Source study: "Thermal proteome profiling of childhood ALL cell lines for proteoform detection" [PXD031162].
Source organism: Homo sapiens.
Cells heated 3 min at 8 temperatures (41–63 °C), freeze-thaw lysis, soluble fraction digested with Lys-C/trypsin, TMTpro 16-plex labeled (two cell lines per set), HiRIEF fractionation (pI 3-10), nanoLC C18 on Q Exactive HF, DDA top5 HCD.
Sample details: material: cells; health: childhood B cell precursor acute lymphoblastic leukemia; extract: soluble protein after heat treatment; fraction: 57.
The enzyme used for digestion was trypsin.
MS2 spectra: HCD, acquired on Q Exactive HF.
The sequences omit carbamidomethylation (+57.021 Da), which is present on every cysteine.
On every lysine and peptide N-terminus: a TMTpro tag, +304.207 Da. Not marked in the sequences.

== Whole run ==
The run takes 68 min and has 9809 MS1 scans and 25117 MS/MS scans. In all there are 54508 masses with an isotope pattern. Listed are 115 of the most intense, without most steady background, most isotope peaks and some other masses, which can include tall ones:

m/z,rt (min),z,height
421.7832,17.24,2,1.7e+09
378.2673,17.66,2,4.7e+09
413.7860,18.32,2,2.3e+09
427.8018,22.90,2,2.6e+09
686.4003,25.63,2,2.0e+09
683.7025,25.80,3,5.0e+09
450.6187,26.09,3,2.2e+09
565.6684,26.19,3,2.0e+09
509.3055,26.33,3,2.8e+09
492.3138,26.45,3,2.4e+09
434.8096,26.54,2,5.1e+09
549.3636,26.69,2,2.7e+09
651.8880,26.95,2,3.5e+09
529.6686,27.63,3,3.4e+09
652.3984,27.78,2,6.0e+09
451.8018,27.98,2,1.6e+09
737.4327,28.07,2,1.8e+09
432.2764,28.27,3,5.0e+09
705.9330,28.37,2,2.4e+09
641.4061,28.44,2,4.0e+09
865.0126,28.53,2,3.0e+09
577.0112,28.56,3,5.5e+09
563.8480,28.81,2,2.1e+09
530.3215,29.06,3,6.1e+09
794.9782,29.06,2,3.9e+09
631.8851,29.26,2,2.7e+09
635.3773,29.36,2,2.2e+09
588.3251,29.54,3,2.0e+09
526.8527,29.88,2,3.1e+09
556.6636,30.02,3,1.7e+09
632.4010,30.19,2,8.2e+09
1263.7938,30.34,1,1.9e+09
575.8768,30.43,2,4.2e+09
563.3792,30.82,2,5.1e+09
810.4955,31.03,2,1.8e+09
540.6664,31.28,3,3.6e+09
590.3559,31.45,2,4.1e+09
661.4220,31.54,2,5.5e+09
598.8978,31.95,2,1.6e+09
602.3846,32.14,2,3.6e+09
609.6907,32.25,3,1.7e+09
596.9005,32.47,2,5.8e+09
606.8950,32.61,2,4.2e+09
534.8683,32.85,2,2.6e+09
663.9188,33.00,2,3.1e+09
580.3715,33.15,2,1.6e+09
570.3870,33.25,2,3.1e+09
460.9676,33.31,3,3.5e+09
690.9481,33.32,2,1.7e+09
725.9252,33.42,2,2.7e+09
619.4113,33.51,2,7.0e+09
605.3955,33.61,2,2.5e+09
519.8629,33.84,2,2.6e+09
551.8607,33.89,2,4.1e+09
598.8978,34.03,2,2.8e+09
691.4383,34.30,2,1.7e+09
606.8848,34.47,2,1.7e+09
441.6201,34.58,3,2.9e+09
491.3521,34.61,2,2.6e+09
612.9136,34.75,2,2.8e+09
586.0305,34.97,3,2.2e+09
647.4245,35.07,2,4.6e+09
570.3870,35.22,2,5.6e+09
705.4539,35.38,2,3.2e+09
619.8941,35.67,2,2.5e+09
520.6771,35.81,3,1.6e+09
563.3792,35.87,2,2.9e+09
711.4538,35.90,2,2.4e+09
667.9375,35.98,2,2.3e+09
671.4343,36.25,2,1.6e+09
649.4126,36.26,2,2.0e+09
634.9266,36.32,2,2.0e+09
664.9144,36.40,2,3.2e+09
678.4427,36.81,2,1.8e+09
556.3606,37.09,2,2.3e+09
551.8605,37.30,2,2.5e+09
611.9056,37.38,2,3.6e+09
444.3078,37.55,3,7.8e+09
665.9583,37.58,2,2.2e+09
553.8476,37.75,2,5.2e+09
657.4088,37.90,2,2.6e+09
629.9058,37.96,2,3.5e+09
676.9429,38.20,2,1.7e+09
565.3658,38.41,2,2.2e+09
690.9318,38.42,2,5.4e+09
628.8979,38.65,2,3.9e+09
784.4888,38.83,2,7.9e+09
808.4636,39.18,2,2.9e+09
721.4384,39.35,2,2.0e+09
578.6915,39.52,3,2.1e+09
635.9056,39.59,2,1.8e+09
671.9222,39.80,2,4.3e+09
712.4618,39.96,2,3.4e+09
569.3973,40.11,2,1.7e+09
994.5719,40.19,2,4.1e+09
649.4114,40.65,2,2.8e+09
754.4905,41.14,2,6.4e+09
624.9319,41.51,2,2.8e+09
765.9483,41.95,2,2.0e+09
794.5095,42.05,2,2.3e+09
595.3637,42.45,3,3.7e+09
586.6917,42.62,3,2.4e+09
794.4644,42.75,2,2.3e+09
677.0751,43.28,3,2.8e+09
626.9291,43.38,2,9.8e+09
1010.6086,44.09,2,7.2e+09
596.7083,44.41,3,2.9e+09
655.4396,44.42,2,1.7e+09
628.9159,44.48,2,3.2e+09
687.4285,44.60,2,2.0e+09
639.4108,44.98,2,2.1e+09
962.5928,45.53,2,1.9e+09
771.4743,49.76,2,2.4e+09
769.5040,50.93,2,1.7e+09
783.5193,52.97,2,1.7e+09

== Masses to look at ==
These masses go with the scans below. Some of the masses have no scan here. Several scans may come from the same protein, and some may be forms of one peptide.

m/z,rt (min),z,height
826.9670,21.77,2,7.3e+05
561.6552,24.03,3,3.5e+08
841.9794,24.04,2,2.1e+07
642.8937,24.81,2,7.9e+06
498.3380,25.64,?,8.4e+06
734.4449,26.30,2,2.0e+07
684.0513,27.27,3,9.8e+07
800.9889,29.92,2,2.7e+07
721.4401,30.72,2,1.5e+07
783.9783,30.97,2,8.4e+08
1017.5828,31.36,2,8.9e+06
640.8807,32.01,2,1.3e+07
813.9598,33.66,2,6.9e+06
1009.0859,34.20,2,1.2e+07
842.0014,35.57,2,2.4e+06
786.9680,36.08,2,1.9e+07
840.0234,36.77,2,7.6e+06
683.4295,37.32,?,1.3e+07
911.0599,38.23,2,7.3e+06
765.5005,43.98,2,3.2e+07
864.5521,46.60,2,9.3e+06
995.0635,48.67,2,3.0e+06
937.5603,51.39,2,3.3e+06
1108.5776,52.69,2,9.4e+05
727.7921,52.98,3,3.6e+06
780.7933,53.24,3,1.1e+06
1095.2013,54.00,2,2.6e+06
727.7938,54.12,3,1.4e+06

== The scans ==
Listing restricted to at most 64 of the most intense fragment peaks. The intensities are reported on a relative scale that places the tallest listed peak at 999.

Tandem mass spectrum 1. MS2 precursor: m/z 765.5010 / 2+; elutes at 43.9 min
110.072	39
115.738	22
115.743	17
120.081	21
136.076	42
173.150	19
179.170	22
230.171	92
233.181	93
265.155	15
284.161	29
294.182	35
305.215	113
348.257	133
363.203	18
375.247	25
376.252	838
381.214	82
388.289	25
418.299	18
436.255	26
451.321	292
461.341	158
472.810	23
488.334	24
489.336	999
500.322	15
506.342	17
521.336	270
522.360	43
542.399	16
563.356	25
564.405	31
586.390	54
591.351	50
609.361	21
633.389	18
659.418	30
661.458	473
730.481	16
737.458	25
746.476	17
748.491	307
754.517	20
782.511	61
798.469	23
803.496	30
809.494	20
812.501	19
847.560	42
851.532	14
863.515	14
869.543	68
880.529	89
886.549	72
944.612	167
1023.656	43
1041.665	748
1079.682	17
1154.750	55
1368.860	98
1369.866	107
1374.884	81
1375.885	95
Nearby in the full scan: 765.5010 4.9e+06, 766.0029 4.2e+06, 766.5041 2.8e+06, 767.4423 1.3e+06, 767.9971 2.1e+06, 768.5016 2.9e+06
Ranking:
  ALPPVSPLK [99%]
Source protein: Eukaryotic translation initiation factor 4 gamma 1 (EIF4G1, Q04637)
Peak labels: 451.321 -> y1 +K; 564.405 -> y2 +L; 661.458 -> y3 +P; 748.491 -> y4 +S; 847.560 -> y5 +V; 944.612 -> y6 +P; 472.810 -> y6 2+; 1041.665 -> y7 +P; 521.336 -> y7 2+; 1154.750 -> y8 +L; 376.252 -> b1 +A; 489.336 -> b2 +L; 586.390 -> b3 +P; 782.511 -> b5 +PV; 869.543 -> b6 +S; 1079.682 -> b8 +PL; 730.481 -> y4-H2O; 1023.656 -> y7-H2O; 851.532 -> b6-H2O; 348.257 -> a1; 461.341 -> a2; 754.517 -> a5; 284.161 -> internal-PVS; 294.182 -> internal-PPV; 381.214 -> internal-PPVS; 591.351 -> internal-PPVSPL; 305.215 -> intact tag

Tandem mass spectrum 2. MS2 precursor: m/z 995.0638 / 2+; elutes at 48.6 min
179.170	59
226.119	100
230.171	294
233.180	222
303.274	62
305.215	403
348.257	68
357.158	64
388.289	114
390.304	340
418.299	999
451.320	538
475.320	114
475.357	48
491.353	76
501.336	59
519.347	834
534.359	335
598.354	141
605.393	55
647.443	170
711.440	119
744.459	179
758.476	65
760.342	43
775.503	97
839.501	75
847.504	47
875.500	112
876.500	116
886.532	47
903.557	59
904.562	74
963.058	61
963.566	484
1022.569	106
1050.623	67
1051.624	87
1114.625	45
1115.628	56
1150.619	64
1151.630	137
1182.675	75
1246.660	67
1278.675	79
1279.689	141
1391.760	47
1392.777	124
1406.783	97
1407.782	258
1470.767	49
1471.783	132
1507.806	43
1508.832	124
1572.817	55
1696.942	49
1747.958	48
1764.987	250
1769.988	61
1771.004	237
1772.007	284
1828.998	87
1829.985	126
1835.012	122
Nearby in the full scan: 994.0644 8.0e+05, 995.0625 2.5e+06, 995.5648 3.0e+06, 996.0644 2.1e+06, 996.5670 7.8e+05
Ranking:
  LTPQMFQQLM[+15.9949]K [99%]
Source protein: Eukaryotic translation initiation factor 4 gamma 1 (EIF4G1, Q04637)
Peak labels: 451.320 -> y1 +K; 598.354 -> y2 +M[+15.9949]; 711.440 -> y3 +L; 839.501 -> y4 +Q; 1114.625 -> y6 +FQ; 1470.767 -> y9 +PQM; 418.299 -> b1 +L; 519.347 -> b2 +T; 744.459 -> b4 +PQ; 875.500 -> b5 +M; 1022.569 -> b6 +F; 1150.619 -> b7 +Q; 1278.675 -> b8 +Q; 1391.760 -> b9 +L; 534.359 -> y2-CH4SO; 647.443 -> y3-CH4SO; 775.503 -> y4-CH4SO; 903.557 -> y5-CH4SO; 1050.623 -> y6-CH4SO; 1406.783 -> y9-CH4SO; 501.336 -> b2-H2O; 390.304 -> a1; 491.353 -> a2; 847.504 -> a5; 963.058 -> precursor-CH4SO 2+; 357.158 -> internal-PQM; 760.342 -> internal-PQMFQQ; 305.215 -> intact tag; 876.500 -> b5 13C; 1051.624 -> y6-CH4SO 13C; 1115.628 -> y6 13C

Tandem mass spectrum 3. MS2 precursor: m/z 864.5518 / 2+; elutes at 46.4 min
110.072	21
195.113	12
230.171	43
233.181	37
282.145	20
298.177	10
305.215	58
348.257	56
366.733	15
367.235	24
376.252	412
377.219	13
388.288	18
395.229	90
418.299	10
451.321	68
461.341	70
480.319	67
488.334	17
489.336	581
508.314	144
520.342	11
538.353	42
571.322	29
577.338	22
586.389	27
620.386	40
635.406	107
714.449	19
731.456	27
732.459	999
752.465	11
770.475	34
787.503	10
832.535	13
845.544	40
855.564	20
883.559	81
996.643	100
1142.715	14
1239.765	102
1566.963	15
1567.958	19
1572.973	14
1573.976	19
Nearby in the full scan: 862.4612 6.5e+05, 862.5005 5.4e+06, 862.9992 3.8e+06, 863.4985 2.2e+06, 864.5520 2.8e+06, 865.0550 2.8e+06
Ranking:
  ALPPSLIPPSK [99%]
Source protein: Epidermal growth factor receptor substrate 15-like 1 (EPS15L1, Q9UBC2)
Peak labels: 451.321 -> y1 +K; 538.353 -> y2 +S; 635.406 -> y3 +P; 732.459 -> y4 +P; 845.544 -> y5 +I; 1142.715 -> y8 +PSL; 1239.765 -> y9 +P; 620.386 -> y9 2+; 376.252 -> b1 +A; 489.336 -> b2 +L; 586.389 -> b3 +P; 770.475 -> b5 +PS; 883.559 -> b6 +L; 996.643 -> b7 +I; 520.342 -> y2-H2O; 714.449 -> y4-H2O; 752.465 -> b5-H2O; 348.257 -> a1; 461.341 -> a2; 855.564 -> a6; 195.113 -> internal-PP; 282.145 -> internal-PPS; 298.177 -> internal-PSL; 395.229 -> internal-LPPS; 508.314 -> internal-PPSLI; 305.215 -> intact tag

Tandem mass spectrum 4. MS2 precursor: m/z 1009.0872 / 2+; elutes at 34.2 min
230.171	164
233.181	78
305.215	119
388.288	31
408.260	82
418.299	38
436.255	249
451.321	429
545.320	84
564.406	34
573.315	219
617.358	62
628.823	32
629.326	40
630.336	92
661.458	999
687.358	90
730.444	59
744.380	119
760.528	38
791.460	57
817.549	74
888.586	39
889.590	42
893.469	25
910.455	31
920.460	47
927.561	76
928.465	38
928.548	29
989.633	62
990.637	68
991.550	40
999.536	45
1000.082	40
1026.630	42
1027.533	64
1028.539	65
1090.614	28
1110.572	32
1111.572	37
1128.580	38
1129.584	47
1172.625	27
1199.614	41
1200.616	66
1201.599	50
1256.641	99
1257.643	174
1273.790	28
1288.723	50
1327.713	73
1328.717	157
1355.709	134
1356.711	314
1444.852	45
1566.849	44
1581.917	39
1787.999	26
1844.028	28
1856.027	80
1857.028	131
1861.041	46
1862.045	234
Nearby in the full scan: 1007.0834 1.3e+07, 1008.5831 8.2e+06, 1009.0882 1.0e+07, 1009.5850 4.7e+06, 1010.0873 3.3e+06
Ranking:
  MHGGGPSVTAGVPLK at M+1 [99%]
Source protein: Monofunctional C1-tetrahydrofolate synthase, mitochondrial (MTHFD1L, Q6UB35)
Peak labels: 451.321 -> y1 +K; 564.406 -> y2 +L; 661.458 -> y3 +P; 760.528 -> y4 +V; 817.549 -> y5 +G; 888.586 -> y6 +A; 989.633 -> y7 +T; 436.255 -> b1 +M; 573.315 -> b2 +H; 630.336 -> b3 +G; 687.358 -> b4 +G; 744.380 -> b5 +G; 928.465 -> b7 +PS; 1027.533 -> b8 +V; 1128.580 -> b9 +T; 1199.614 -> b10 +A; 1256.641 -> b11 +G; 628.823 -> b11 2+; 1355.709 -> b12 +V; 910.455 -> b7-H2O; 1110.572 -> b9-H2O; 408.260 -> a1; 545.320 -> a2; 999.536 -> a8; 1327.713 -> a12; 305.215 -> intact tag; 629.326 -> b11 2+ 13C; 889.590 -> y6 13C; 990.637 -> y7 13C; 1028.539 -> b8 13C; 1111.572 -> b9-H2O 13C; 1129.584 -> b9 13C; 1200.616 -> b10 13C; 1257.643 -> b11 13C; 1328.717 -> a12 13C; 1356.711 -> b12 13C

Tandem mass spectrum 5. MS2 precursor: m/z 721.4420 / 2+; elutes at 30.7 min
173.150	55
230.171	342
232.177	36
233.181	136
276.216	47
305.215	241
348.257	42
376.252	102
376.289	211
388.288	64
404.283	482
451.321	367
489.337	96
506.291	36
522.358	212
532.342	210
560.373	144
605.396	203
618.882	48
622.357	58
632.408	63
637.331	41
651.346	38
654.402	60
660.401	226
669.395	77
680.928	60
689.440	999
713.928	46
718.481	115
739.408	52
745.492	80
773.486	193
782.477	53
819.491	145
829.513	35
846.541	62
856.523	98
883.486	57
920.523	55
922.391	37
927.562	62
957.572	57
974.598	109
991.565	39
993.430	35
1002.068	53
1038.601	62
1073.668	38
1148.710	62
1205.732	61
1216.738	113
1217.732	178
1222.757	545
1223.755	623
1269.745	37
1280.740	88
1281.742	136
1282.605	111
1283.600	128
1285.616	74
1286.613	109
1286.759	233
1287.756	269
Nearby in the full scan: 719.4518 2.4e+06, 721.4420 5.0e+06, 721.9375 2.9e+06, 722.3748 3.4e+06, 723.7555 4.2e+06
Ranking:
  VQQLM[+15.9949]AK [99%]
Source protein: Eukaryotic translation initiation factor 4 gamma 1 (EIF4G1, Q04637)
Peak labels: 451.321 -> y1 +K; 522.358 -> y2 +A; 669.395 -> y3 +M[+15.9949]; 782.477 -> y4 +L; 1038.601 -> y6 +QQ; 404.283 -> b1 +V; 532.342 -> b2 +Q; 660.401 -> b3 +Q; 773.486 -> b4 +L; 920.523 -> b5 +M[+15.9949]; 991.565 -> b6 +A; 605.396 -> y3-CH4SO; 718.481 -> y4-CH4SO; 846.541 -> y5-CH4SO; 974.598 -> y6-CH4SO; 856.523 -> b5-CH4SO; 927.562 -> b6-CH4SO; 376.289 -> a1; 632.408 -> a3; 745.492 -> a4; 689.440 -> precursor-CH4SO 2+; 305.215 -> intact tag

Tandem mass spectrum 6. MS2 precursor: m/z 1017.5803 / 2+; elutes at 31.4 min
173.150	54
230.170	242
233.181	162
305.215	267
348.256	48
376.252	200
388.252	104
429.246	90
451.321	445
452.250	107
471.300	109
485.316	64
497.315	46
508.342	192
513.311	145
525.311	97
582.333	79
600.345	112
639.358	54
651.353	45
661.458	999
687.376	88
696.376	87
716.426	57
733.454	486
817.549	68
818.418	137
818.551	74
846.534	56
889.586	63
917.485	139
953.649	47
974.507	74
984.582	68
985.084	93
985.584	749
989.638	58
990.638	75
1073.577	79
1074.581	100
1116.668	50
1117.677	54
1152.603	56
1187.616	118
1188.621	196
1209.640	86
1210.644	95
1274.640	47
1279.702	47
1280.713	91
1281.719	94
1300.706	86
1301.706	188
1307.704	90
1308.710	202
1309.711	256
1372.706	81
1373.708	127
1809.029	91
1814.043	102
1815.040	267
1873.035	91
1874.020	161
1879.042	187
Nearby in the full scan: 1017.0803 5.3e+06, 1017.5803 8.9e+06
Ranking:
  M[+15.9949]HGGGPSVTAGVPLK at M+2 [60%]
Source protein: Monofunctional C1-tetrahydrofolate synthase, mitochondrial (MTHFD1L, Q6UB35), if the peptide is right
Peak labels: 451.321 -> y1 +K; 661.458 -> y3 +PL; 817.549 -> y5 +GV; 989.638 -> y7 +TA; 452.250 -> b1 +M[+15.9949]; 525.311 -> b2-CH4SO; 582.333 -> b3-CH4SO; 639.358 -> b4-CH4SO; 696.376 -> b5-CH4SO; 1307.704 -> b12-CH4SO; 984.582 -> precursor-CH4SO 2+; 305.215 -> intact tag; 818.551 -> y5 13C; 985.084 -> precursor-CH4SO 2+ 13C; 985.584 -> precursor-CH4SO 2+ 13C2; 990.638 -> y7 13C; 1308.710 -> b12-CH4SO 13C; 1309.711 -> b12-CH4SO 13C2

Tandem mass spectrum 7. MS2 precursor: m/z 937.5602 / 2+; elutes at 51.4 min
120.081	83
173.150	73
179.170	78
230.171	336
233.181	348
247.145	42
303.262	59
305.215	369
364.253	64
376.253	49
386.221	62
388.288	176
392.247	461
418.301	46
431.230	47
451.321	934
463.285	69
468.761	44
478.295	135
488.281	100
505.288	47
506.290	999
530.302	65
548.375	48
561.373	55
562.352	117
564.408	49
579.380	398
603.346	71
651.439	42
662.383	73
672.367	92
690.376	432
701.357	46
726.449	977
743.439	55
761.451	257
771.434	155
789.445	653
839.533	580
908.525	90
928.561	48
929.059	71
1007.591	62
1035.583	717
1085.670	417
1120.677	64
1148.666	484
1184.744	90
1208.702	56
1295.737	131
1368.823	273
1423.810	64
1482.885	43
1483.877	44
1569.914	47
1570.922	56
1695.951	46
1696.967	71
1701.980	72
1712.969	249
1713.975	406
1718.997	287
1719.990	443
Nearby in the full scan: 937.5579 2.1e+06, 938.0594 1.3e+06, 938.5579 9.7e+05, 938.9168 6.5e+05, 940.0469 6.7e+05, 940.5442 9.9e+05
Ranking:
  SNPSVFVIFQK [99%]
Source protein: Zinc finger CCCH-type antiviral protein 1 (ZC3HAV1, Q7Z2W4)
Peak labels: 451.321 -> y1 +K; 579.380 -> y2 +Q; 726.449 -> y3 +F; 839.533 -> y4 +I; 1085.670 -> y6 +FV; 1184.744 -> y7 +V; 1368.823 -> y9 +PS; 392.247 -> b1 +S; 506.290 -> b2 +N; 603.346 -> b3 +P; 690.376 -> b4 +S; 789.445 -> b5 +V; 1035.583 -> b7 +FV; 1148.666 -> b8 +I; 1295.737 -> b9 +F; 561.373 -> y2-H2O; 562.352 -> y2-NH3; 488.281 -> b2-H2O; 672.367 -> b4-H2O; 771.434 -> b5-H2O; 364.253 -> a1; 478.295 -> a2; 662.383 -> a4; 761.451 -> a5; 1007.591 -> a7; 1120.677 -> a8; 928.561 -> precursor-H2O 2+; 247.145 -> internal-VF; 431.230 -> internal-PSVF; 530.302 -> internal-PSVFV; 120.081 -> imm F; 305.215 -> intact tag; 929.059 -> precursor-H2O 2+ 13C

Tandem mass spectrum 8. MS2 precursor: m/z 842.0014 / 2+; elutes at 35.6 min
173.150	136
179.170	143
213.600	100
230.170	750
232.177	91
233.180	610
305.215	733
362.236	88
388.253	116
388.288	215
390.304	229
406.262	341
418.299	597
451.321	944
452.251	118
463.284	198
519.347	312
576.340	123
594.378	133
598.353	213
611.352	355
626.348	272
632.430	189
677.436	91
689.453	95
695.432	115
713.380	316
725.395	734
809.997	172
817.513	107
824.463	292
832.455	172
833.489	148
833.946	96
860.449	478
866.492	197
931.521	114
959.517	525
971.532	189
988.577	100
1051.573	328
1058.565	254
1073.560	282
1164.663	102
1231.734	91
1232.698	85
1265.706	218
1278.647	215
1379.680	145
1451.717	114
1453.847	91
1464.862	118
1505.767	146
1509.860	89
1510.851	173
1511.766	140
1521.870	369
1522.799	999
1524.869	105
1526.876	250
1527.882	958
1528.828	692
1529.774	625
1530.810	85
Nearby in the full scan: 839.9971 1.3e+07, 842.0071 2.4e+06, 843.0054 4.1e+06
Ranking:
  ITIGQGNTE[+14.0157]K [90%]
Source protein: Monofunctional C1-tetrahydrofolate synthase, mitochondrial (MTHFD1L, Q6UB35)
Peak labels: 451.321 -> y1 +K; 594.378 -> y2 +E[+14.0157]; 695.432 -> y3 +T; 866.492 -> y5 +GN; 1051.573 -> y7 +GQ; 1164.663 -> y8 +I; 1265.706 -> y9 +T; 418.299 -> b1 +I; 519.347 -> b2 +T; 632.430 -> b3 +I; 689.453 -> b4 +G; 817.513 -> b5 +Q; 988.577 -> b7 +GN; 390.304 -> a1; 833.489 -> precursor-NH3 2+; 305.215 -> intact tag

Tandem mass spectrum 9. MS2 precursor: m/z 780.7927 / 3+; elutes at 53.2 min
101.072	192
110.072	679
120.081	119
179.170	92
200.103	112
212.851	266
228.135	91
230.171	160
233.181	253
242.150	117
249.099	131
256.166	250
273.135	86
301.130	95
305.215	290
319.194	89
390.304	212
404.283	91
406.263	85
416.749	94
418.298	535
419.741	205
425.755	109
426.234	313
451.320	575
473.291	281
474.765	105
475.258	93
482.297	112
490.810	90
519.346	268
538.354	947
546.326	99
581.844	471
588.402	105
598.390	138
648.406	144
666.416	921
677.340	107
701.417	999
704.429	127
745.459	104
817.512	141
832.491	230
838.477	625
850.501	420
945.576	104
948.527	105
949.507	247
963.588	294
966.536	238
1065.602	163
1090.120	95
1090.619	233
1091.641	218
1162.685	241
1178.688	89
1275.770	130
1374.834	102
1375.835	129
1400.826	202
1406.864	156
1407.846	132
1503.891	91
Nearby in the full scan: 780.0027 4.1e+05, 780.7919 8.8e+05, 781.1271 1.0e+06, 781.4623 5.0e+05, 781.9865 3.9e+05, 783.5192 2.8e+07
Ranking:
  ITFPSLQALVQHYSK [99%]
Source protein: Tyrosine-protein kinase Blk (BLK, P51451)
Peak labels: 451.320 -> y1 +K; 538.354 -> y2 +S; 701.417 -> y3 +Y; 838.477 -> y4 +H; 419.741 -> y4 2+; 966.536 -> y5 +Q; 1065.602 -> y6 +V; 1178.688 -> y7 +L; 418.298 -> b1 +I; 519.346 -> b2 +T; 666.416 -> b3 +F; 850.501 -> b5 +PS; 963.588 -> b6 +L; 1091.641 -> b7 +Q; 1162.685 -> b8 +A; 1275.770 -> b9 +L; 1374.834 -> b10 +V; 948.527 -> y5-H2O; 949.507 -> y5-NH3; 474.765 -> y5-H2O 2+; 475.258 -> y5-NH3 2+; 648.406 -> b3-H2O; 745.459 -> b4-H2O; 832.491 -> b5-H2O; 945.576 -> b6-H2O; 390.304 -> a1; 200.103 -> internal-QA; 228.135 -> internal-VQ; 242.150 -> internal-LQ; 273.135 -> internal-HY-CO; 301.130 -> internal-HY; 426.234 -> internal-PSLQ; 101.072 -> imm Q; 110.072 -> imm H; 120.081 -> imm F; 305.215 -> intact tag; 1375.835 -> b10 13C

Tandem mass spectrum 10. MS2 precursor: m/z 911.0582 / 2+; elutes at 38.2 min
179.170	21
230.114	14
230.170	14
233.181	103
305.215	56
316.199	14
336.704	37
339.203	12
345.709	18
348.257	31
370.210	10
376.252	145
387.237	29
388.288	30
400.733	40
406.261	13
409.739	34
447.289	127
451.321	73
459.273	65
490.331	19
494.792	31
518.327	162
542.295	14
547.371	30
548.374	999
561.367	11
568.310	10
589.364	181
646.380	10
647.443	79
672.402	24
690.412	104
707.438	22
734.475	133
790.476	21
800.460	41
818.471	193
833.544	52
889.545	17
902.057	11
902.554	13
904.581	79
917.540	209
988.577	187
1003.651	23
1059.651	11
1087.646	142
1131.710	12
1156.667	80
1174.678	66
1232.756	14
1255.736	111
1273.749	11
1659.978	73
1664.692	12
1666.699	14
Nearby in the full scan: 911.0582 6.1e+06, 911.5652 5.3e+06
Ranking:
  AAAATQVAVSVPK [99%]
Source protein: Eukaryotic translation initiation factor 4 gamma 1 (EIF4G1, Q04637)
Peak labels: 451.321 -> y1 +K; 548.374 -> y2 +P; 647.443 -> y3 +V; 734.475 -> y4 +S; 833.544 -> y5 +V; 904.581 -> y6 +A; 1003.651 -> y7 +V; 1131.710 -> y8 +Q; 1232.756 -> y9 +T; 376.252 -> b1 +A; 447.289 -> b2 +A; 518.327 -> b3 +A; 589.364 -> b4 +A; 690.412 -> b5 +T; 818.471 -> b6 +Q; 917.540 -> b7 +V; 988.577 -> b8 +A; 1087.646 -> b9 +V; 1174.678 -> b10 +S; 1273.749 -> b11 +V; 672.402 -> b5-H2O; 800.460 -> b6-H2O; 1156.667 -> b10-H2O; 1255.736 -> b11-H2O; 348.257 -> a1; 490.331 -> a3; 561.367 -> a4; 790.476 -> a6; 889.545 -> a7; 1059.651 -> a9; 902.057 -> precursor-H2O 2+; 902.554 -> precursor-NH3 2+; 230.114 -> internal-TQ; 305.215 -> intact tag

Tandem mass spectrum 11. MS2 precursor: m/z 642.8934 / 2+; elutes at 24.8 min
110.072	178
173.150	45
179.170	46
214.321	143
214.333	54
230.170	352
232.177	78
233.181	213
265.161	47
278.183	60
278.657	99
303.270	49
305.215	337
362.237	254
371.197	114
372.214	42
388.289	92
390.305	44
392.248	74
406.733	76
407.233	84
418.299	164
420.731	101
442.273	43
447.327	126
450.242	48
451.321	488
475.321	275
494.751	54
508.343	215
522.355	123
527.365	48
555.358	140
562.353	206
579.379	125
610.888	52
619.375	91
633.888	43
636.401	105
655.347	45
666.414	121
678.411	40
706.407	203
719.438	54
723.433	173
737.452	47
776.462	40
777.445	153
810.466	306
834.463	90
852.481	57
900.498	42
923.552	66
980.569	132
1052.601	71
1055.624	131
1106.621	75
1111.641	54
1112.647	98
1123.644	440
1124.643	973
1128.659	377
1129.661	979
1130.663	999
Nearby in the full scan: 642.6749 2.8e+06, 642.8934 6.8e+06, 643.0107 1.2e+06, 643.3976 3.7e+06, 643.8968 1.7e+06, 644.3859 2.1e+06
Ranking:
  GISGSAGK [99%]
Source protein: Guanine nucleotide-binding protein subunit beta-like protein 1 (GNB1L, Q9BYB4)
Peak labels: 451.321 -> y1 +K; 508.343 -> y2 +G; 579.379 -> y3 +A; 666.414 -> y4 +S; 723.433 -> y5 +G; 810.466 -> y6 +S; 923.552 -> y7 +I; 362.237 -> b1 +G; 475.321 -> b2 +I; 562.353 -> b3 +S; 619.375 -> b4 +G; 706.407 -> b5 +S; 777.445 -> b6 +A; 834.463 -> b7 +G; 447.327 -> a2; 678.411 -> a5; 633.888 -> precursor-H2O 2+; 305.215 -> intact tag

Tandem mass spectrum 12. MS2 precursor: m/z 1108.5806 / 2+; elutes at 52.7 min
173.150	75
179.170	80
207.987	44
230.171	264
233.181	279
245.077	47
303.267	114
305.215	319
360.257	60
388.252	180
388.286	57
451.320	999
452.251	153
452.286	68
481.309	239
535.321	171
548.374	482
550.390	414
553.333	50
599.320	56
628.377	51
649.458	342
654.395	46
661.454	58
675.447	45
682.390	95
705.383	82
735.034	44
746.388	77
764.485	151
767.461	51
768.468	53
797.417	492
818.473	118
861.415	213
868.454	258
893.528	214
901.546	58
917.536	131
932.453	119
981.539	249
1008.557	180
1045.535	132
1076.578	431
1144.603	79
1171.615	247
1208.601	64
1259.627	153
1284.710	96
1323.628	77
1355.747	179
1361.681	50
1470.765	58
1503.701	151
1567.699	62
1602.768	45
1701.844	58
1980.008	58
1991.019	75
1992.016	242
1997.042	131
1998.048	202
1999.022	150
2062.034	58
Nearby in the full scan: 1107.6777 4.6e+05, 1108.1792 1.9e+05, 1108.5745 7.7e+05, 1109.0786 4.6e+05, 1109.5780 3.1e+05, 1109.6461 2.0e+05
Ranking:
  M[+15.9949]FFDALYDEDVVK [99%]
Source protein: Eukaryotic translation initiation factor 4 gamma 1 (EIF4G1, Q04637)
Peak labels: 451.320 -> y1 +K; 550.390 -> y2 +V; 649.458 -> y3 +V; 764.485 -> y4 +D; 893.528 -> y5 +E; 1008.557 -> y6 +D; 1171.615 -> y7 +Y; 1284.710 -> y8 +L; 1355.747 -> y9 +A; 1470.765 -> y10 +D; 452.251 -> b1 +M[+15.9949]; 599.320 -> b2 +F; 746.388 -> b3 +F; 861.415 -> b4 +D; 932.453 -> b5 +A; 1045.535 -> b6 +L; 1208.601 -> b7 +Y; 1323.628 -> b8 +D; 1567.699 -> b10 +ED; 535.321 -> b2-CH4SO; 682.390 -> b3-CH4SO; 797.417 -> b4-CH4SO; 868.454 -> b5-CH4SO; 981.539 -> b6-CH4SO; 1144.603 -> b7-CH4SO; 1259.627 -> b8-CH4SO; 1503.701 -> b10-CH4SO; 1602.768 -> b11-CH4SO; 1701.844 -> b12-CH4SO; 1076.578 -> precursor-CH4SO 2+; 305.215 -> intact tag

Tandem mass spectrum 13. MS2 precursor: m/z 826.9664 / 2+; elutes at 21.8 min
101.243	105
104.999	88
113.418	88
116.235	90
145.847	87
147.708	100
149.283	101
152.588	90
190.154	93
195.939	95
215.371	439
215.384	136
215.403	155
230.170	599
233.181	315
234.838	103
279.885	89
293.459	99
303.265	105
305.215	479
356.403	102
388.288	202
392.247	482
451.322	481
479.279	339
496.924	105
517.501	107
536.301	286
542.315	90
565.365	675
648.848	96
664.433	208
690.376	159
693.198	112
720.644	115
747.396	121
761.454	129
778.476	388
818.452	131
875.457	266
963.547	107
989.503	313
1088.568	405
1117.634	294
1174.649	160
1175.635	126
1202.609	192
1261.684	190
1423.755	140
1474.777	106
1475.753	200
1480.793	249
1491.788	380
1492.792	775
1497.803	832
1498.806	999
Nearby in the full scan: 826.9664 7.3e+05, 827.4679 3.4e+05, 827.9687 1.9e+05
Ranking:
  SSGPGGQNVNK [99%]
Source protein: Large ribosomal subunit protein mL62 (MRPL58, Q14197)
Peak labels: 451.322 -> y1 +K; 565.365 -> y2 +N; 664.433 -> y3 +V; 778.476 -> y4 +N; 963.547 -> y6 +GQ; 1117.634 -> y8 +PG; 1174.649 -> y9 +G; 1261.684 -> y10 +S; 392.247 -> b1 +S; 479.279 -> b2 +S; 536.301 -> b3 +G; 690.376 -> b5 +PG; 747.396 -> b6 +G; 875.457 -> b7 +Q; 989.503 -> b8 +N; 1088.568 -> b9 +V; 1202.609 -> b10 +N; 761.454 -> y4-NH3; 818.452 -> precursor-NH3 2+; 305.215 -> intact tag

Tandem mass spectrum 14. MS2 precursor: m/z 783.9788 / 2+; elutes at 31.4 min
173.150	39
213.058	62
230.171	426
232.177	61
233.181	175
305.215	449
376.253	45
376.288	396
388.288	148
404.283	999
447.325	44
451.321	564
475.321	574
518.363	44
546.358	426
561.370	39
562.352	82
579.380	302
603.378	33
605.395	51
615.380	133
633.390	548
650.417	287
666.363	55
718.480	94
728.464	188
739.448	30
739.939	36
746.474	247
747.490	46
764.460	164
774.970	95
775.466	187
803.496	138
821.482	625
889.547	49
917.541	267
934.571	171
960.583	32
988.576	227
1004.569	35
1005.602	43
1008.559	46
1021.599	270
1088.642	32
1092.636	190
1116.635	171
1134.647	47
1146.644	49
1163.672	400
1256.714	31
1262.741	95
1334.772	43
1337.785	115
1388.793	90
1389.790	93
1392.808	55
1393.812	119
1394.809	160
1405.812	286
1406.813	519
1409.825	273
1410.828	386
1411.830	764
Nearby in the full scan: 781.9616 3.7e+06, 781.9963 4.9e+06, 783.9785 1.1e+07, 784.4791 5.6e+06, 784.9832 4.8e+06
Ranking:
  VAASIGNAQK [99%]
Source protein: PDZ and LIM domain protein 1 (PDLIM1, O00151)
Peak labels: 451.321 -> y1 +K; 579.380 -> y2 +Q; 650.417 -> y3 +A; 764.460 -> y4 +N; 821.482 -> y5 +G; 934.571 -> y6 +I; 1021.599 -> y7 +S; 1092.636 -> y8 +A; 1163.672 -> y9 +A; 404.283 -> b1 +V; 475.321 -> b2 +A; 546.358 -> b3 +A; 633.390 -> b4 +S; 746.474 -> b5 +I; 803.496 -> b6 +G; 917.541 -> b7 +N; 988.576 -> b8 +A; 1116.635 -> b9 +Q; 561.370 -> y2-H2O; 562.352 -> y2-NH3; 1004.569 -> y7-NH3; 1146.644 -> y9-NH3; 615.380 -> b4-H2O; 728.464 -> b5-H2O; 376.288 -> a1; 447.325 -> a2; 518.363 -> a3; 605.395 -> a4; 718.480 -> a5; 889.547 -> a7; 960.583 -> a8; 1088.642 -> a9; 774.970 -> precursor-H2O 2+; 775.466 -> precursor-NH3 2+; 305.215 -> intact tag

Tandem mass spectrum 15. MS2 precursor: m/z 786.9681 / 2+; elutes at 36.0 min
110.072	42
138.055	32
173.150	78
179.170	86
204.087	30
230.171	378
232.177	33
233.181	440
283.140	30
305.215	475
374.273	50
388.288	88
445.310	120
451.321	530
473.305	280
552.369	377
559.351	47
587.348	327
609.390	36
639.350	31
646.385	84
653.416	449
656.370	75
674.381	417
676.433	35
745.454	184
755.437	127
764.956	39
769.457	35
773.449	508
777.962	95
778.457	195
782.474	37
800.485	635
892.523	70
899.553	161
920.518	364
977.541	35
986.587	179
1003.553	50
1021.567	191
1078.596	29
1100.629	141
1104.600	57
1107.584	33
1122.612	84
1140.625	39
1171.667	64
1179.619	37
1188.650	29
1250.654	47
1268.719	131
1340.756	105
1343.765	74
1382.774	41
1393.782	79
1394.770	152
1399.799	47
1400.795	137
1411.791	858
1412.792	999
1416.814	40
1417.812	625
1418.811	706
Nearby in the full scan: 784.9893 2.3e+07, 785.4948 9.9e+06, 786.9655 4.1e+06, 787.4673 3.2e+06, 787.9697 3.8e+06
Ranking:
  PANSVFTTK [99%]
Source protein: Zinc finger CCCH-type antiviral protein 1 (ZC3HAV1, Q7Z2W4)
Peak labels: 451.321 -> y1 +K; 552.369 -> y2 +T; 653.416 -> y3 +T; 800.485 -> y4 +F; 899.553 -> y5 +V; 986.587 -> y6 +S; 1100.629 -> y7 +N; 1171.667 -> y8 +A; 473.305 -> b2 +PA; 587.348 -> b3 +N; 674.381 -> b4 +S; 773.449 -> b5 +V; 920.518 -> b6 +F; 1021.567 -> b7 +T; 1122.612 -> b8 +T; 782.474 -> y4-H2O; 656.370 -> b4-H2O; 755.437 -> b5-H2O; 1003.553 -> b7-H2O; 1104.600 -> b8-H2O; 374.273 -> a1; 445.310 -> a2; 559.351 -> a3; 646.385 -> a4; 745.454 -> a5; 892.523 -> a6; 777.962 -> precursor-H2O 2+; 778.457 -> precursor-NH3 2+; 305.215 -> intact tag

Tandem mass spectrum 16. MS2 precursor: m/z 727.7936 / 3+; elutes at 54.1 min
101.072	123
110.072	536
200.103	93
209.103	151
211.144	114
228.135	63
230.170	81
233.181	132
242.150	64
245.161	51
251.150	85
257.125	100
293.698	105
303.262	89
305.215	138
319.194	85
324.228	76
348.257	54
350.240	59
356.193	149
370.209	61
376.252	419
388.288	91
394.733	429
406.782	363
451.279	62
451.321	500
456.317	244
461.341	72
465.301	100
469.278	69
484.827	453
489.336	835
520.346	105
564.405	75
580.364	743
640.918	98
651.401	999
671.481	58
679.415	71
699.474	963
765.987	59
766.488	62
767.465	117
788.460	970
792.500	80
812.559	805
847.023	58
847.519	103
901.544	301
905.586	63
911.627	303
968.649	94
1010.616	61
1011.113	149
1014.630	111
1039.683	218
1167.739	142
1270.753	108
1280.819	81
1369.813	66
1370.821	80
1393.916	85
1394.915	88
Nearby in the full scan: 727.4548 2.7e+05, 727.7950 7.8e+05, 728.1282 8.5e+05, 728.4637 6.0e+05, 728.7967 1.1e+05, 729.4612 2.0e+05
Ranking: not identified

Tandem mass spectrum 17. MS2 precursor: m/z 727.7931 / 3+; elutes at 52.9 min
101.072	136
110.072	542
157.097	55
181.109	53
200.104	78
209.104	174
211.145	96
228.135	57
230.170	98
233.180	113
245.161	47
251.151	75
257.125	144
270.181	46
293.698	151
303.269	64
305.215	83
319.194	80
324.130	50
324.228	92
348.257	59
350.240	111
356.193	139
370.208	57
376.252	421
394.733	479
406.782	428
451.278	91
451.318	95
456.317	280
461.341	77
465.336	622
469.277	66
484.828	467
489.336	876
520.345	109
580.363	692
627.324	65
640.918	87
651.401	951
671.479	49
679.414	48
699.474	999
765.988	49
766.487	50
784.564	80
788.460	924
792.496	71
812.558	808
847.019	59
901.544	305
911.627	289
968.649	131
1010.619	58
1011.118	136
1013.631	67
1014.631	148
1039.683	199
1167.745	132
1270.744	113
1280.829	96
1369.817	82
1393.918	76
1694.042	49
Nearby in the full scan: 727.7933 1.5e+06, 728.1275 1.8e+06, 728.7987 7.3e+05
Ranking: no reliable match

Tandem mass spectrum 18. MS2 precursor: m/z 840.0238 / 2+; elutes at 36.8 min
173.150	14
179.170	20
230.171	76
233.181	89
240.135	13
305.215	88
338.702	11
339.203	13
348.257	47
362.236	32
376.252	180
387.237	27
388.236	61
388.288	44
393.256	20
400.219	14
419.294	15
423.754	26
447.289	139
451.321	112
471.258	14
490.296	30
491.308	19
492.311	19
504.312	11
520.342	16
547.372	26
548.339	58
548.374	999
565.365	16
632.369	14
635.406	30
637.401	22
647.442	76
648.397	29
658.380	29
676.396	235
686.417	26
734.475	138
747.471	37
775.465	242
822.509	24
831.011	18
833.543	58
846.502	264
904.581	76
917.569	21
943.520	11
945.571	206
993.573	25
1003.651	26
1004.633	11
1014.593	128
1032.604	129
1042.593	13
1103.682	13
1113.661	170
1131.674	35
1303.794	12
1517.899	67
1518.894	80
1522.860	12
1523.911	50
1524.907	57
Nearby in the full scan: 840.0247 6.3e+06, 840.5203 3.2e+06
Compared with scan 10, this peptide measures about 142.07 Da lighter. Recurring here: scan 10's b2, y1, y2, y3, y4, y5, y6 and y7. Shifted by that mass: that scan's b5 to 548.339 (b3 here), b6 to 676.396 (b4 here), b7 to 775.465 (b5 here), b8 to 846.502 (b6 here), b9 to 945.571 (b7 here).
Ranking:
  AATQVAVSVPK [99%]
Source protein: Eukaryotic translation initiation factor 4 gamma 1 (EIF4G1, Q04637)
Peak labels: 451.321 -> y1 +K; 548.374 -> y2 +P; 647.442 -> y3 +V; 734.475 -> y4 +S; 833.543 -> y5 +V; 904.581 -> y6 +A; 1003.651 -> y7 +V; 1303.794 -> y10 +ATQ; 376.252 -> b1 +A; 447.289 -> b2 +A; 548.339 -> b3 +T; 676.396 -> b4 +Q; 775.465 -> b5 +V; 846.502 -> b6 +A; 945.571 -> b7 +V; 1032.604 -> b8 +S; 1131.674 -> b9 +V; 658.380 -> b4-H2O; 1014.593 -> b8-H2O; 1113.661 -> b9-H2O; 348.257 -> a1; 419.294 -> a2; 520.342 -> a3; 648.397 -> a4; 747.471 -> a5; 1103.682 -> a9; 831.011 -> precursor-H2O 2+; 400.219 -> internal-ATQV; 305.215 -> intact tag

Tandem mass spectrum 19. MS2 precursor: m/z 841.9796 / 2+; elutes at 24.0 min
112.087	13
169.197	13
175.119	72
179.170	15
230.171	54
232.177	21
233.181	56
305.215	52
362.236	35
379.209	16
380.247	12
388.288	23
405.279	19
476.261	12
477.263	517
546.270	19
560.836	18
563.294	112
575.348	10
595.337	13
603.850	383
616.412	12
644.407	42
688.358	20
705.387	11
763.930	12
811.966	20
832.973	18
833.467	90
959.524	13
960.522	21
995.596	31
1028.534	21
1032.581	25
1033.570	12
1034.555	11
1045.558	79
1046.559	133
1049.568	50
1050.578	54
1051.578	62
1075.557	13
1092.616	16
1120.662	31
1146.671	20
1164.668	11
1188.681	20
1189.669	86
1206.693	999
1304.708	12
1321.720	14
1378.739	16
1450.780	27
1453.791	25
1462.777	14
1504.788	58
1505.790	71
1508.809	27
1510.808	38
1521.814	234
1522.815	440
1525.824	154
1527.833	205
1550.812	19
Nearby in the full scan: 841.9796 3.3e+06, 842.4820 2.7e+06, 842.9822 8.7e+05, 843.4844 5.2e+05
Ranking:
  GDPNKPSGFR [99%]
Source protein: PDZ and LIM domain protein 1 (PDLIM1, O00151)
Peak labels: 175.119 -> y1 +R; 379.209 -> y3 +GF; 563.294 -> y5 +PS; 995.596 -> y6 +K; 1206.693 -> y8 +PN; 603.850 -> y8 2+; 1321.720 -> y9 +D; 362.236 -> b1 +G; 477.263 -> b2 +D; 688.358 -> b4 +PN; 1120.662 -> b5 +K; 560.836 -> b5 2+; 546.270 -> y5-NH3; 1092.616 -> y7-NH3; 1188.681 -> y8-H2O; 1189.669 -> y8-NH3; 595.337 -> y8-NH3 2+; 832.973 -> precursor-H2O 2+; 833.467 -> precursor-NH3 2+; 644.407 -> internal-PNK; 112.087 -> imm R-NH3; 305.215 -> intact tag

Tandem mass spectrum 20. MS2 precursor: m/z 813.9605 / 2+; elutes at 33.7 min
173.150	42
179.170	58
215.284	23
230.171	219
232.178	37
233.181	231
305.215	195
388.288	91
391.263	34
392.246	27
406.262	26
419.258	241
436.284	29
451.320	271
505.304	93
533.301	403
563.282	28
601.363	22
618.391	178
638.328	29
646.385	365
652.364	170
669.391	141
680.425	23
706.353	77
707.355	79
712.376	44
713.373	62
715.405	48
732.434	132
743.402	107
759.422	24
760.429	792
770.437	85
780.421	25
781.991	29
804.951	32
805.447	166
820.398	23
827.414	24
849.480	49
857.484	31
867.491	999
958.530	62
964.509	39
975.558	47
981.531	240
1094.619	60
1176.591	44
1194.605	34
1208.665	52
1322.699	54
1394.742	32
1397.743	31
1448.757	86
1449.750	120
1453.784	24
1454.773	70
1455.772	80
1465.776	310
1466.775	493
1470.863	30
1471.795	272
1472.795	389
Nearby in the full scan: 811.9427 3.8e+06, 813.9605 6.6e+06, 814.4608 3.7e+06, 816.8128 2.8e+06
Ranking:
  NNLNPTW[+31.9898]K [90%]
Source protein: Copine-1 (CPNE1, Q99829)
Peak labels: 451.320 -> y1 +K; 669.391 -> y2 +W[+31.9898]; 770.437 -> y3 +T; 867.491 -> y4 +P; 981.531 -> y5 +N; 1094.619 -> y6 +L; 1208.665 -> y7 +N; 419.258 -> b1 +N; 533.301 -> b2 +N; 646.385 -> b3 +L; 760.429 -> b4 +N; 857.484 -> b5 +P; 958.530 -> b6 +T; 1176.591 -> b7 +W[+31.9898]; 652.364 -> y2-NH3; 849.480 -> y4-H2O; 964.509 -> y5-NH3; 743.402 -> b4-NH3; 391.263 -> a1; 505.304 -> a2; 618.391 -> a3; 732.434 -> a4; 804.951 -> precursor-H2O 2+; 805.447 -> precursor-NH3 2+; 305.215 -> intact tag

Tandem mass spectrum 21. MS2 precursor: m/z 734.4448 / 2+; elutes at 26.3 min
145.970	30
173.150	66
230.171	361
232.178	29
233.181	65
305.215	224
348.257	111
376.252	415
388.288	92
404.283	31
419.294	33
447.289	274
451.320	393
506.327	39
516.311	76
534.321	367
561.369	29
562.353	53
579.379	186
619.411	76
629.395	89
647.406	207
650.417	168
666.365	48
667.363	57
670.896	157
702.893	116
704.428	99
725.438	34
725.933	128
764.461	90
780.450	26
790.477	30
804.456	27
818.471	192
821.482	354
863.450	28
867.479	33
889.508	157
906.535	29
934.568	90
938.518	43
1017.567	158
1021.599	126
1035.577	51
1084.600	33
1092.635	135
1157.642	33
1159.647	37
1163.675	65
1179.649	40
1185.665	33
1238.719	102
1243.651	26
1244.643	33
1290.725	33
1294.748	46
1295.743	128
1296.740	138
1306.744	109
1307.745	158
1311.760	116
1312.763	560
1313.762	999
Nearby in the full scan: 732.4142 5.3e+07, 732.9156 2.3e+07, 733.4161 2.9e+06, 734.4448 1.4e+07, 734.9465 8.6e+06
Against scan 14, the neutral mass is about 99.07 Da lighter. Shared peaks include scan 14's y1, y2, y3, y4, y5, y6, y7 and y8. Moved by the same mass: scan 14's b2 to 376.252 (b1 here), b3 to 447.289 (b2 here), b4 to 534.321 (b3 here), b5 to 647.406 (b4 here), b6 to 704.428 (b5 here).
Ranking:
  AASIGNAQK [99%]
Source protein: PDZ and LIM domain protein 1 (PDLIM1, O00151)
Peak labels: 451.320 -> y1 +K; 579.379 -> y2 +Q; 650.417 -> y3 +A; 764.461 -> y4 +N; 821.482 -> y5 +G; 934.568 -> y6 +I; 1021.599 -> y7 +S; 1092.635 -> y8 +A; 376.252 -> b1 +A; 447.289 -> b2 +A; 534.321 -> b3 +S; 647.406 -> b4 +I; 704.428 -> b5 +G; 818.471 -> b6 +N; 889.508 -> b7 +A; 1017.567 -> b8 +Q; 561.369 -> y2-H2O; 562.353 -> y2-NH3; 804.456 -> y5-NH3; 516.311 -> b3-H2O; 629.395 -> b4-H2O; 348.257 -> a1; 419.294 -> a2; 506.327 -> a3; 619.411 -> a4; 790.477 -> a6; 725.438 -> precursor-H2O 2+; 725.933 -> precursor-NH3 2+; 305.215 -> intact tag

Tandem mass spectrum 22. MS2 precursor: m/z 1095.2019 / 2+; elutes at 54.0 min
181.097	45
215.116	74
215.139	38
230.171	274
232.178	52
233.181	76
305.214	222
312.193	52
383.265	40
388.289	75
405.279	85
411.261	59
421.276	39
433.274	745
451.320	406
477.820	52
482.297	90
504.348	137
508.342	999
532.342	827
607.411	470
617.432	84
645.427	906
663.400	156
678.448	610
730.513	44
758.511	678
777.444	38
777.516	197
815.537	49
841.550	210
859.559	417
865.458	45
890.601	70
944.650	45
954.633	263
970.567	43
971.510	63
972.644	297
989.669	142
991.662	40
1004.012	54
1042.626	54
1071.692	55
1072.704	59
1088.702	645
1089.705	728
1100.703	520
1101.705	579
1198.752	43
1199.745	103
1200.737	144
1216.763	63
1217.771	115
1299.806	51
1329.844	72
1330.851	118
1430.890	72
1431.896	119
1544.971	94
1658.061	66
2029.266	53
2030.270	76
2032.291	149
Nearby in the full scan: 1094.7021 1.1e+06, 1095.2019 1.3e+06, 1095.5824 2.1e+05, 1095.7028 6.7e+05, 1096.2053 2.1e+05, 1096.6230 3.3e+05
Ranking:
  QVILTLQPTLVAVGK at M+1 [90%]
Source protein: Intercellular adhesion molecule 2 (ICAM2, P13598)
Peak labels: 451.320 -> y1 +K; 508.342 -> y2 +G; 607.411 -> y3 +V; 678.448 -> y4 +A; 777.516 -> y5 +V; 890.601 -> y6 +L; 1088.702 -> y8 +PT; 1216.763 -> y9 +Q; 1329.844 -> y10 +L; 1430.890 -> y11 +T; 433.274 -> b1 +Q; 532.342 -> b2 +V; 645.427 -> b3 +I; 758.511 -> b4 +L; 859.559 -> b5 +T; 972.644 -> b6 +L; 1100.703 -> b7 +Q; 1198.752 -> y9-H2O; 841.550 -> b5-H2O; 954.633 -> b6-H2O; 405.279 -> a1; 504.348 -> a2; 617.432 -> a3; 730.513 -> a4; 944.650 -> a6; 1072.704 -> a7; 215.139 -> internal-LT; 312.193 -> internal-PTL; 383.265 -> internal-LVAV; 411.261 -> internal-PTLV; 482.297 -> internal-PTLVA; 305.214 -> intact tag; 1089.705 -> y8 13C; 1101.705 -> b7 13C; 1199.745 -> y9-H2O 13C; 1217.771 -> y9 13C; 1330.851 -> y10 13C; 1431.896 -> y11 13C

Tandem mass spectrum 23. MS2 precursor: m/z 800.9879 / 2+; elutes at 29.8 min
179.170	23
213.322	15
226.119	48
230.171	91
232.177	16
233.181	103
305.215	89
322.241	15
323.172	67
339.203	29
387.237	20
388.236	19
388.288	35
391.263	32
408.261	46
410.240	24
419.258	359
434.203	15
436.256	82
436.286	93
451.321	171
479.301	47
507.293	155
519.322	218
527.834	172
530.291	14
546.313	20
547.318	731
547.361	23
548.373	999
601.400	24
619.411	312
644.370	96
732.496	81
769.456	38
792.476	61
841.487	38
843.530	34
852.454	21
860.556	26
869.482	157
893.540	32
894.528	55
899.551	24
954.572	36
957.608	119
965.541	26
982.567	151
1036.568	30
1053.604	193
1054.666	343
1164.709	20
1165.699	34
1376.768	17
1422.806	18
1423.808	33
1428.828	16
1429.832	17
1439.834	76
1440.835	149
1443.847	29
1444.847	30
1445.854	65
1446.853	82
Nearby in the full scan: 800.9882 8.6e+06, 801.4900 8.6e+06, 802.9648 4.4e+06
Ranking:
  NQPPQIAPK [99%]
Source protein: Eukaryotic translation initiation factor 4 gamma 1 (EIF4G1, Q04637)
Peak labels: 451.321 -> y1 +K; 548.373 -> y2 +P; 619.411 -> y3 +A; 732.496 -> y4 +I; 860.556 -> y5 +Q; 957.608 -> y6 +P; 1054.666 -> y7 +P; 527.834 -> y7 2+; 419.258 -> b1 +N; 547.318 -> b2 +Q; 644.370 -> b3 +P; 869.482 -> b5 +PQ; 982.567 -> b6 +I; 1053.604 -> b7 +A; 601.400 -> y3-H2O; 843.530 -> y5-NH3; 1165.699 -> y8-NH3; 530.291 -> b2-NH3; 852.454 -> b5-NH3; 965.541 -> b6-NH3; 1036.568 -> b7-NH3; 391.263 -> a1; 519.322 -> a2; 841.487 -> a5; 954.572 -> a6; 792.476 -> precursor-NH3 2+; 226.119 -> internal-QP; 323.172 -> internal-QPP; 339.203 -> internal-PQI; 410.240 -> internal-PQIA; 436.256 -> internal-PPQI; 507.293 -> internal-PPQIA; 305.215 -> intact tag

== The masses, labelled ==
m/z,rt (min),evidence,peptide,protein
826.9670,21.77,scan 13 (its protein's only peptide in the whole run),SSGPGGQNVNK,MRPL58 (rests on one peptide)
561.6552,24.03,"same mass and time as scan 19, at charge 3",GDPNKPSGFR,PDLIM1
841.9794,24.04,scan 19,GDPNKPSGFR,PDLIM1
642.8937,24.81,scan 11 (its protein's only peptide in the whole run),GISGSAGK,GNB1L (rests on one peptide)
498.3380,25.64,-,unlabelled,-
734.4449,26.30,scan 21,AASIGNAQK,PDLIM1
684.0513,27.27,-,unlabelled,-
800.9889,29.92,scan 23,NQPPQIAPK,EIF4G1
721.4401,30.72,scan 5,VQQLM[+15.9949]AK,EIF4G1
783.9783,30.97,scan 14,VAASIGNAQK,PDLIM1
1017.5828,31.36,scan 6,M[+15.9949]HGGGPSVTAGVPLK at M+2 (uncertain),"MTHFD1L, if the peptide is right"
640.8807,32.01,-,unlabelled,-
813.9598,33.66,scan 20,NNLNPTW[+31.9898]K,CPNE1
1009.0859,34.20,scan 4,MHGGGPSVTAGVPLK at M+1,MTHFD1L
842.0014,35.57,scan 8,ITIGQGNTE[+14.0157]K,MTHFD1L
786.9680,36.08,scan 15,PANSVFTTK,ZC3HAV1
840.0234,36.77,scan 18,AATQVAVSVPK,EIF4G1
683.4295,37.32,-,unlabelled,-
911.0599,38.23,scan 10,AAAATQVAVSVPK,EIF4G1
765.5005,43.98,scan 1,ALPPVSPLK,EIF4G1
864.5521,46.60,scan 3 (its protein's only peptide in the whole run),ALPPSLIPPSK,EPS15L1 (rests on one peptide)
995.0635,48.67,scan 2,LTPQMFQQLM[+15.9949]K,EIF4G1
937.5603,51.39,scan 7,SNPSVFVIFQK,ZC3HAV1
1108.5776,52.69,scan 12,M[+15.9949]FFDALYDEDVVK,EIF4G1
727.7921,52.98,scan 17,unlabelled,-
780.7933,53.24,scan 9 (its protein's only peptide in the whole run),ITFPSLQALVQHYSK,BLK (rests on one peptide)
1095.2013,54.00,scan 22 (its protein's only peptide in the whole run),QVILTLQPTLVAVGK at M+1,ICAM2 (rests on one peptide)
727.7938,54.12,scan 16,unlabelled,-

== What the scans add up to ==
- Scans 1, 2, 5, 10, 12, 18 and 23: 7 peptides of Eukaryotic translation initiation factor 4 gamma 1 (EIF4G1, Q04637). These scans cover residues 166-174, 501-513, 771-781, 1020-1026, 1226-1234 and 1544-1556 of its 1599 residues.
- Scans 4 and 8: 2 peptides of Monofunctional C1-tetrahydrofolate synthase, mitochondrial (MTHFD1L, Q6UB35). These scans cover residues 587-596 and 749-763 of its 978 residues. Scan 6 may belong here too.
- Scans 7 and 15: 2 peptides of Zinc finger CCCH-type antiviral protein 1 (ZC3HAV1, Q7Z2W4). These scans cover residues 598-606 and 872-882 of its 902 residues.
- Scans 14, 19 and 21: 3 peptides of PDZ and LIM domain protein 1 (PDLIM1, O00151). These scans cover residues 229-238 and 247-256 of its 329 residues.